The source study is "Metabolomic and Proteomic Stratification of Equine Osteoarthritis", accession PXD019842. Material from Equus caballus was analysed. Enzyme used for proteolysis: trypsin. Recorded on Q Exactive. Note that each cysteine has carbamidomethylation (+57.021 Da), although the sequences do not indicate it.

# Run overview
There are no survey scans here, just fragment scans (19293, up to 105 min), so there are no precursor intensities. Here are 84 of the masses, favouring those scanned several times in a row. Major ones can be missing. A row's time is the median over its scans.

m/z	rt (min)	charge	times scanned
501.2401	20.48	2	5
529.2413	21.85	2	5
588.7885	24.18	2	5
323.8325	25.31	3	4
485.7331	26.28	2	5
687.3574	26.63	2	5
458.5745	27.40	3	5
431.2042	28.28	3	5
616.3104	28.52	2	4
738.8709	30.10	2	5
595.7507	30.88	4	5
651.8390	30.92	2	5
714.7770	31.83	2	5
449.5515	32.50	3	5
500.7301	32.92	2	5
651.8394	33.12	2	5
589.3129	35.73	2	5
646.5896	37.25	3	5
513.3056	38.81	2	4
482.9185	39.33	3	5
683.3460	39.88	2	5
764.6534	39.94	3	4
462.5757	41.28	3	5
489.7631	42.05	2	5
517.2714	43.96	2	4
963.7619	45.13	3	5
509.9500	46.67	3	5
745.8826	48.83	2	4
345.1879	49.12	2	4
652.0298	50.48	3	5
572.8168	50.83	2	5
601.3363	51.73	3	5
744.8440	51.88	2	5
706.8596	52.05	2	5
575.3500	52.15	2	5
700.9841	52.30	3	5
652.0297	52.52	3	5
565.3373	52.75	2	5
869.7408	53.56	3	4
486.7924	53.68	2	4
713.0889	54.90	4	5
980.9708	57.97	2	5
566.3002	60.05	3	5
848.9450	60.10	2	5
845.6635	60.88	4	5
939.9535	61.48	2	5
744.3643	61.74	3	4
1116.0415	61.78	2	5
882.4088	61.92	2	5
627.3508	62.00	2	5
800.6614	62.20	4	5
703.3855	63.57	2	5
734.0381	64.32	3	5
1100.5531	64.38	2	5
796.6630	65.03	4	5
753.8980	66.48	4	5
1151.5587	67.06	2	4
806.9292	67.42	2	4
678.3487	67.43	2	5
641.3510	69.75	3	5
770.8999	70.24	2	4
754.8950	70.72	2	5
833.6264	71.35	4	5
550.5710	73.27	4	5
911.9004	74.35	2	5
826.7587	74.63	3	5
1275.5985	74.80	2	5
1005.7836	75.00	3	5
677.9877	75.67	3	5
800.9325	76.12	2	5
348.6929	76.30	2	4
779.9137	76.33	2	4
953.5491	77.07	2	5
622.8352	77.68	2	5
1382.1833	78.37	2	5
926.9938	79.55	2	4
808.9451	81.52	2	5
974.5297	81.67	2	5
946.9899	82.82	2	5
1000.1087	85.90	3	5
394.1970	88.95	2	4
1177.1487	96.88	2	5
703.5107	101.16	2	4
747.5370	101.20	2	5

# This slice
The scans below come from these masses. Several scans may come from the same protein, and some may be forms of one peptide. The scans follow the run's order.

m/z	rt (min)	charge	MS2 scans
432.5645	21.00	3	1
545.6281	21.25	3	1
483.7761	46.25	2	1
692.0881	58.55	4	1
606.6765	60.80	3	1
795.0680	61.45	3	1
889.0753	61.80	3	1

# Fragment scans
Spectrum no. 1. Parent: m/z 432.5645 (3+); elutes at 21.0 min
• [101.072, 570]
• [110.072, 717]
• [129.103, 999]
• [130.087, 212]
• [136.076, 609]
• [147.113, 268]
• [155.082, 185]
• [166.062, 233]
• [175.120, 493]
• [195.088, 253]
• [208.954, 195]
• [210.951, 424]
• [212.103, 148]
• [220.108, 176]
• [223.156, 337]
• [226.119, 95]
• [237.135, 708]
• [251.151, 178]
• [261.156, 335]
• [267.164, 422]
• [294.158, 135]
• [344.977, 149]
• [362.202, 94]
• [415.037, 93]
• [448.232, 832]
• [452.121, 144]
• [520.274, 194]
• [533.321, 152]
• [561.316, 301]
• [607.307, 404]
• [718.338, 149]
Candidate peptides:
  VHGPGIQSGTTNK 99%
Protein: Filamin A (FLNA, F7BH02)
Labelled peaks: 147.113 [y(1)+]; 261.156 [y(2)+]; 362.202 [y(3)+]; 520.274 [y(5)+]; 607.307 [y(6)+]; 237.135 [b(2)+]; 294.158 [b(3)+]; 448.232 [b(5)+]; 561.316 [b(6)+]; 129.103 [y(1)-H2O+]; 130.087 [y(1)-NH3+]; 718.338 [y(7)-NH3+]; 533.321 [a(6)+]; 155.082 [internal GP]; 195.088 [internal HG]; 212.103 [internal GPG]; 101.072 [imm(Q)]; 110.072 [imm(H)]

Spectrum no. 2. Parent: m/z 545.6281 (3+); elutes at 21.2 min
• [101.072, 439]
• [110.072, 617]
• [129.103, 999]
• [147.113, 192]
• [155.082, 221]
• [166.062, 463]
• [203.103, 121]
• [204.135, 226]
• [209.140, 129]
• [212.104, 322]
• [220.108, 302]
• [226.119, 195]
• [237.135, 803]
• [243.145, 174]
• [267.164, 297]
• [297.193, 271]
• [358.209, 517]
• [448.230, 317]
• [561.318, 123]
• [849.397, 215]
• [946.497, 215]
Compared with scan 1, the neutral mass is about 339.19 Da heavier. Shared peaks include that scan's b(2)+, b(5)+, b(6)+ and y(1)+. Shifted by that mass: that scan's y(6)+ to 946.497 (y(9)+ here).
Candidate peptides:
  VHGPGIQSGTTNKPNK 90%
Protein: Filamin A (FLNA, F7BH02)
Labelled peaks: 147.113 [y(1)+]; 358.209 [y(3)+]; 946.497 [y(9)+]; 237.135 [b(2)+]; 448.230 [b(5)+]; 561.318 [b(6)+]; 129.103 [y(1)-H2O+]; 243.145 [y(2)-H2O+]; 209.140 [a(2)+]; 155.082 [internal GP]; 203.103 [internal TT]; 212.104 [internal PN]; 101.072 [imm(Q)]; 110.072 [imm(H)]

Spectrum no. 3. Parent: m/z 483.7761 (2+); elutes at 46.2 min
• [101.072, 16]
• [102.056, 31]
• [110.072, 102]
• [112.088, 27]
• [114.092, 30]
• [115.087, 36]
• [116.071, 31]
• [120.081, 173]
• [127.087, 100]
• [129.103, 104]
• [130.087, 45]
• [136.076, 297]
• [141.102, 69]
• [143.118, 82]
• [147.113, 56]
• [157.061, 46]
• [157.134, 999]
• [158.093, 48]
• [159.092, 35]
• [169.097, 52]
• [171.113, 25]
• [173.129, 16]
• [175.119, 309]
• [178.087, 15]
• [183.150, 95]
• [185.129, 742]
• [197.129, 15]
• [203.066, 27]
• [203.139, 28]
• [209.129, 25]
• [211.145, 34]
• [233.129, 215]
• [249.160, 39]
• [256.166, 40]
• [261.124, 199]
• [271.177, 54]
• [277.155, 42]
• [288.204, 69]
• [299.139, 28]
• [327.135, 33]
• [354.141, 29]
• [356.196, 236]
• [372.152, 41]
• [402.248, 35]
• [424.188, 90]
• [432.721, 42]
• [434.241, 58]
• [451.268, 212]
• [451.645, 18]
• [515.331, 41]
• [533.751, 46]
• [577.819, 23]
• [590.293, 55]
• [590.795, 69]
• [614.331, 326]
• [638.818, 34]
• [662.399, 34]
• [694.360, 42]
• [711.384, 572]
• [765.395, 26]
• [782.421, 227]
Candidate peptides:
  ALAPYYLR 99%
Protein: Heat shock protein beta-6 (HSPB6, A0A3Q2HPI8)
Labelled peaks: 175.119 [y(1)+]; 288.204 [y(2)+]; 451.268 [y(3)+]; 614.331 [y(4)+]; 711.384 [y(5)+]; 356.196 [y(5)++]; 782.421 [y(6)+]; 185.129 [b(2)+]; 256.166 [b(3)+]; 158.093 [y(1)-NH3+]; 271.177 [y(2)-NH3+]; 434.241 [y(3)-NH3+]; 694.360 [y(5)-NH3+]; 765.395 [y(6)-NH3+]; 157.134 [a(2)+]; 141.102 [internal AP-CO]; 169.097 [internal AP]; 233.129 [internal PY-CO]; 249.160 [internal YL-CO]; 261.124 [internal PY]; 277.155 [internal YL]; 299.139 [internal YY-CO]; 327.135 [internal YY]; 424.188 [internal PYY]; 112.088 [imm(R-NH3)]; 136.076 [imm(Y)]

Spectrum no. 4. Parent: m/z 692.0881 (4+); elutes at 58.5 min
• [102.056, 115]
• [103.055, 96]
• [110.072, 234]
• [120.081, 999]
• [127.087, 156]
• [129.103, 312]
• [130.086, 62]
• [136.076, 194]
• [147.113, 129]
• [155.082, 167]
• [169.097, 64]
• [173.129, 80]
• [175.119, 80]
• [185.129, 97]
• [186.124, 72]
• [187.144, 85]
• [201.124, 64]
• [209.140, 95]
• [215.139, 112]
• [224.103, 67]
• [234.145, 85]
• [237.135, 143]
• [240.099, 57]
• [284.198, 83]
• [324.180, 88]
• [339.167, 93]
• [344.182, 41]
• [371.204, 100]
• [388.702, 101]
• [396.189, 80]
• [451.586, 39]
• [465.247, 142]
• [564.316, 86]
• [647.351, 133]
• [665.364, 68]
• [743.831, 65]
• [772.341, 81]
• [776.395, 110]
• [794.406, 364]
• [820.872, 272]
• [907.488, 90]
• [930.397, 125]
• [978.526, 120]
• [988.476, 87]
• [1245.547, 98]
Candidate peptides:
  HVLDVTEIAFPGPSGPAFSNQDDHSK 99%
Protein: Deoxyribonuclease-2-alpha (DNASE2, F7BNI3)
Labelled peaks: 147.113 [y(1)+]; 234.145 [y(2)+]; 371.204 [y(3)+]; 930.397 [y(8)+]; 1245.547 [y(11)+]; 743.831 [y(14)++]; 772.341 [y(15)++]; 820.872 [y(16)++]; 237.135 [b(2)+]; 465.247 [b(4)+]; 564.316 [b(5)+]; 665.364 [b(6)+]; 794.406 [b(7)+]; 907.488 [b(8)+]; 978.526 [b(9)+]; 129.103 [y(1)-H2O+]; 130.086 [y(1)-NH3+]; 647.351 [b(6)-H2O+]; 324.180 [b(6)-H2O++]; 776.395 [b(7)-H2O+]; 388.702 [b(7)-H2O++]; 209.140 [a(2)+]; 127.087 [internal PG-CO]; 155.082 [internal PG]; 169.097 [internal PA]; 173.129 [internal VT-CO]; 185.129 [internal IA]; 201.124 [internal VT]; 339.167 [internal PGPS]; 344.182 [internal TEI]; 396.189 [internal PGPSG]; 102.056 [imm(E)]; 110.072 [imm(H)]; 120.081 [imm(F)]

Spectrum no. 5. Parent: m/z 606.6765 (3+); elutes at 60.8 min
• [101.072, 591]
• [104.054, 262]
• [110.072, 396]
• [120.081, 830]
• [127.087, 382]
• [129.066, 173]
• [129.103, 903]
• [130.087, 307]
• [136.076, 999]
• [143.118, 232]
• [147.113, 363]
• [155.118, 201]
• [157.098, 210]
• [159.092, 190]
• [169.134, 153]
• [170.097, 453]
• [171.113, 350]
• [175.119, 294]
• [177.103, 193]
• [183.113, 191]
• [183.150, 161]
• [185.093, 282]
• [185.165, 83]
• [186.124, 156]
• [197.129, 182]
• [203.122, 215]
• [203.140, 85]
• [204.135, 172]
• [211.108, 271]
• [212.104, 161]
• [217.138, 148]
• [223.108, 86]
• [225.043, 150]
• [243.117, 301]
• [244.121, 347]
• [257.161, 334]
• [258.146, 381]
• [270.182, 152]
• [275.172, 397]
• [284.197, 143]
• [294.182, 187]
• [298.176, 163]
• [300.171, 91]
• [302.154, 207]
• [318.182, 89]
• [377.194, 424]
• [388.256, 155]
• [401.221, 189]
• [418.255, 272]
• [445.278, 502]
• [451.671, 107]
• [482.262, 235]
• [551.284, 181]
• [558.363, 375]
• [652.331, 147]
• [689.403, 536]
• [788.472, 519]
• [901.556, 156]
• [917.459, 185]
Candidate peptides:
  SPITTSTTQIVMLGIQK 99%
Protein: Alpha-L-fucosidase (FUCA1, F6SS69)
Labelled peaks: 147.113 [y(1)+]; 275.172 [y(2)+]; 388.256 [y(3)+]; 445.278 [y(4)+]; 558.363 [y(5)+]; 689.403 [y(6)+]; 788.472 [y(7)+]; 901.556 [y(8)+]; 185.093 [b(2)+]; 298.176 [b(3)+]; 917.459 [b(9)+]; 129.103 [y(1)-H2O+]; 130.087 [y(1)-NH3+]; 257.161 [y(2)-H2O+]; 258.146 [y(2)-NH3+]; 482.262 [b(5)-H2O+]; 157.098 [a(2)+]; 270.182 [a(3)+]; 284.197 [internal LGI]; 302.154 [internal MLG]; 401.221 [internal VMLG]; 101.072 [imm(Q)]; 104.054 [imm(M)]

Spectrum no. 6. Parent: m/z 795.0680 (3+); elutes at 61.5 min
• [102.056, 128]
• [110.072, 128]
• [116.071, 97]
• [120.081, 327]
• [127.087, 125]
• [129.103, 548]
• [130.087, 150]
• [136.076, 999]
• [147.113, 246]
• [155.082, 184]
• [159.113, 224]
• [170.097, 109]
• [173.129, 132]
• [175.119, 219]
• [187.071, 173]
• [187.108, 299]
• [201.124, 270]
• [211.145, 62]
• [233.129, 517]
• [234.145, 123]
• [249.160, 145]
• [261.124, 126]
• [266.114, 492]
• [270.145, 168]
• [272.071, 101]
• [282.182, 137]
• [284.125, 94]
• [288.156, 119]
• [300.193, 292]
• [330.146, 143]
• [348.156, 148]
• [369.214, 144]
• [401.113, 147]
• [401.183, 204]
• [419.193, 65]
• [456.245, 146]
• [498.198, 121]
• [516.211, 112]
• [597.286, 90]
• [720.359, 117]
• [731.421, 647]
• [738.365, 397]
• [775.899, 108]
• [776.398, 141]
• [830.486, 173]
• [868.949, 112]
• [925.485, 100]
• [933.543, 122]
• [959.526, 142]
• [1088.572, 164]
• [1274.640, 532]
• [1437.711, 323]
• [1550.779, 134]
Candidate peptides:
  EGPYSISVLYGEEEVPRSPFK 99%
Protein: Filamin A (FLNA, F7BH02)
Labelled peaks: 147.113 [y(1)+]; 731.421 [y(6)+]; 830.486 [y(7)+]; 959.526 [y(8)+]; 1088.572 [y(9)+]; 1274.640 [y(11)+]; 1437.711 [y(12)+]; 1550.779 [y(13)+]; 775.899 [y(13)++]; 868.949 [y(15)++]; 925.485 [y(16)++]; 187.071 [b(2)+]; 284.125 [b(3)+]; 129.103 [y(1)-H2O+]; 130.087 [y(1)-NH3+]; 266.114 [b(3)-H2O+]; 516.211 [b(5)-H2O+]; 102.056 [a(1)+]; 127.087 [internal GP-CO]; 155.082 [internal GP]; 159.113 [internal SV-CO]; 173.129 [internal SI-CO]; 187.108 [internal SV]; 201.124 [internal SI]; 233.129 [internal PY-CO]; 261.124 [internal PY]; 270.145 [internal SIS-H2O]; 282.182 [internal ISV-H2O]; 288.156 [internal SIS]; 300.193 [internal ISV]; 330.146 [internal PYS-H2O]; 348.156 [internal PYS]; 120.081 [imm(F)]; 136.076 [imm(Y)]; 776.398 [y(13)++ 13C]

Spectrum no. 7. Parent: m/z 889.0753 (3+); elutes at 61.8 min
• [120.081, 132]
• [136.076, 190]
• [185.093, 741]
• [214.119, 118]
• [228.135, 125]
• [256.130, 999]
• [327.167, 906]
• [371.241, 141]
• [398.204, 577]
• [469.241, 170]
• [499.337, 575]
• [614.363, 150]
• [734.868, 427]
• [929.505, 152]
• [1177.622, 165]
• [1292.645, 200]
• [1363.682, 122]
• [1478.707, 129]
Candidate peptides:
  (+42.01)-AAAAAAAGDSDSWDADTFSVEDPVRK 90%
Protein: Eukaryotic translation initiation factor 3 30 kDa subunit (A0A3Q2GWK9)
Labelled peaks: 499.337 [y(4)+]; 614.363 [y(5)+]; 929.505 [y(8)+]; 1177.622 [y(10)+]; 1292.645 [y(11)+]; 1363.682 [y(12)+]; 1478.707 [y(13)+]; 185.093 [b(2)+]; 256.130 [b(3)+]; 327.167 [b(4)+]; 398.204 [b(5)+]; 469.241 [b(6)+]; 228.135 [a(3)+]; 214.119 [internal AAA]; 120.081 [imm(F)]

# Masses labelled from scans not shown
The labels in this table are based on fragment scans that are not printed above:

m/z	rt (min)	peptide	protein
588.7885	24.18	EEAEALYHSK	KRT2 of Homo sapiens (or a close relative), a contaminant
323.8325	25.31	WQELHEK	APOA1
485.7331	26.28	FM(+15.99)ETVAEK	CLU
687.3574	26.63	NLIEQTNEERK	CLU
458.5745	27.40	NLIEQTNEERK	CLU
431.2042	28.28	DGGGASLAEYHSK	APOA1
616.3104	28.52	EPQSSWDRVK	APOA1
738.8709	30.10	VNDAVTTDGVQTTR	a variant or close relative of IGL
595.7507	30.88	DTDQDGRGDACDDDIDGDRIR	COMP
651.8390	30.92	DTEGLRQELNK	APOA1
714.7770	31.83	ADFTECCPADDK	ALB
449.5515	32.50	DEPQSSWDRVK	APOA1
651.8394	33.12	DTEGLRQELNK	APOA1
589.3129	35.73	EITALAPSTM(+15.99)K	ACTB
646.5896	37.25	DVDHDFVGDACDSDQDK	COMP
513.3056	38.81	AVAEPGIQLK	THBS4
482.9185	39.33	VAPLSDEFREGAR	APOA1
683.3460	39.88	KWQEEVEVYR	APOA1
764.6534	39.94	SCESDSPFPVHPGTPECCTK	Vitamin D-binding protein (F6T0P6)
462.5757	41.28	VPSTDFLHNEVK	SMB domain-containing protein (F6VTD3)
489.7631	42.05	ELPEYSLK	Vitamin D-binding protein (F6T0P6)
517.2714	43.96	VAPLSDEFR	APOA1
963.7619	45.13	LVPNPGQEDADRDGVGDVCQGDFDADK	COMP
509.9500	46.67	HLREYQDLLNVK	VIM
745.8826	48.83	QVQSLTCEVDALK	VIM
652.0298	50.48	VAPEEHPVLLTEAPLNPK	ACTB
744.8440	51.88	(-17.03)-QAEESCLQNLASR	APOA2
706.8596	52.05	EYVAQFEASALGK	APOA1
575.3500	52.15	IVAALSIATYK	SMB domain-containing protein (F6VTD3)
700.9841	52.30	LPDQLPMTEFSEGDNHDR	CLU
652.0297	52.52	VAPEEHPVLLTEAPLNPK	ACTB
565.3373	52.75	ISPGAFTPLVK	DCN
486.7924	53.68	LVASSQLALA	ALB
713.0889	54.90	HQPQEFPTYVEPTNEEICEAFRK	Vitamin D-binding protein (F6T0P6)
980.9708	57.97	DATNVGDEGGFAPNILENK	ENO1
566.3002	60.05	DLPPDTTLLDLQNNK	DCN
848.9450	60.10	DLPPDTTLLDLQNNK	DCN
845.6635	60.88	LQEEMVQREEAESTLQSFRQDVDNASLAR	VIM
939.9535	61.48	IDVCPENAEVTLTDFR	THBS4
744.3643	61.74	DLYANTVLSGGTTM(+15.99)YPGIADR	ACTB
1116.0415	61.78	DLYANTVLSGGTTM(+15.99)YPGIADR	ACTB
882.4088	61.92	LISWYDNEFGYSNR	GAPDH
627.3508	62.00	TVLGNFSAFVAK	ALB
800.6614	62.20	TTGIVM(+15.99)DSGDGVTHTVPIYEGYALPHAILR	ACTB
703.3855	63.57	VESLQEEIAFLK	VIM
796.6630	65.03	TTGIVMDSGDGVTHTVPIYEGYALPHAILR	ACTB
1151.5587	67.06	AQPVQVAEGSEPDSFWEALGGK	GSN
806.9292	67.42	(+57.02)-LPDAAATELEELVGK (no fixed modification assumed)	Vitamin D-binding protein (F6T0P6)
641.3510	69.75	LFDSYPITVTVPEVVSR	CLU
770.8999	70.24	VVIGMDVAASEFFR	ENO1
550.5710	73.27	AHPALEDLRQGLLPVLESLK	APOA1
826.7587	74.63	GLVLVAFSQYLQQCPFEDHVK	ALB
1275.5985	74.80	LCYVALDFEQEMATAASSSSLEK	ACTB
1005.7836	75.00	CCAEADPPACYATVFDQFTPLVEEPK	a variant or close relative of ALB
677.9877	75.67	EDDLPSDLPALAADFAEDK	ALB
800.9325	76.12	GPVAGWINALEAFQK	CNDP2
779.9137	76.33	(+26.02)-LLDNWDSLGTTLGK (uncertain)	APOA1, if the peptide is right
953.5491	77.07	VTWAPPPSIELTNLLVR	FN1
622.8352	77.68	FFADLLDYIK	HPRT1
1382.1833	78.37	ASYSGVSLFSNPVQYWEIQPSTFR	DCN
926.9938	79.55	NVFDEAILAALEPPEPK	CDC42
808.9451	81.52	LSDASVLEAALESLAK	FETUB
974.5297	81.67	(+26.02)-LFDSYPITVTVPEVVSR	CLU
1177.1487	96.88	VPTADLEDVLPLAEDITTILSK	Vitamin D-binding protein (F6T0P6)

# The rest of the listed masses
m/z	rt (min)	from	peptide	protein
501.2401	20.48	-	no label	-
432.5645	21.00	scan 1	VHGPGIQSGTTNK	FLNA
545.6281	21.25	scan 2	VHGPGIQSGTTNKPNK	FLNA
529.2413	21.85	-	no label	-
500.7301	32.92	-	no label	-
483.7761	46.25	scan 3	ALAPYYLR	HSPB6
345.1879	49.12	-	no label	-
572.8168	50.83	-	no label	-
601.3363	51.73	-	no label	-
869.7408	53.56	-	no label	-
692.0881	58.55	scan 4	HVLDVTEIAFPGPSGPAFSNQDDHSK	DNASE2
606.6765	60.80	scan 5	SPITTSTTQIVMLGIQK	FUCA1
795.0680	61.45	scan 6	EGPYSISVLYGEEEVPRSPFK	FLNA
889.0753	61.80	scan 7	(+42.01)-AAAAAAAGDSDSWDADTFSVEDPVRK	Eukaryotic translation initiation factor 3 30 kDa subunit (A0A3Q2GWK9)
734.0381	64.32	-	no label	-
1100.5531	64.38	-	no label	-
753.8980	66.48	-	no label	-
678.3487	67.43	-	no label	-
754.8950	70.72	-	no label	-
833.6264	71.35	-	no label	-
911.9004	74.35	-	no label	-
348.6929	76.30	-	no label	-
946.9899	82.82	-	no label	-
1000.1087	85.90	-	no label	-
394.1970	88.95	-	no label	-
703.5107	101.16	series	probably an ethoxylated polymer, in a series with steps of C2H4O	-
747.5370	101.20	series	probably an ethoxylated polymer, in a series with steps of C2H4O	-

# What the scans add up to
- Scans 1, 2 and 6: 3 peptides of Filamin A (FLNA, F7BH02). These scans cover residues 1360-1375 and 1516-1536 of its 2647 residues.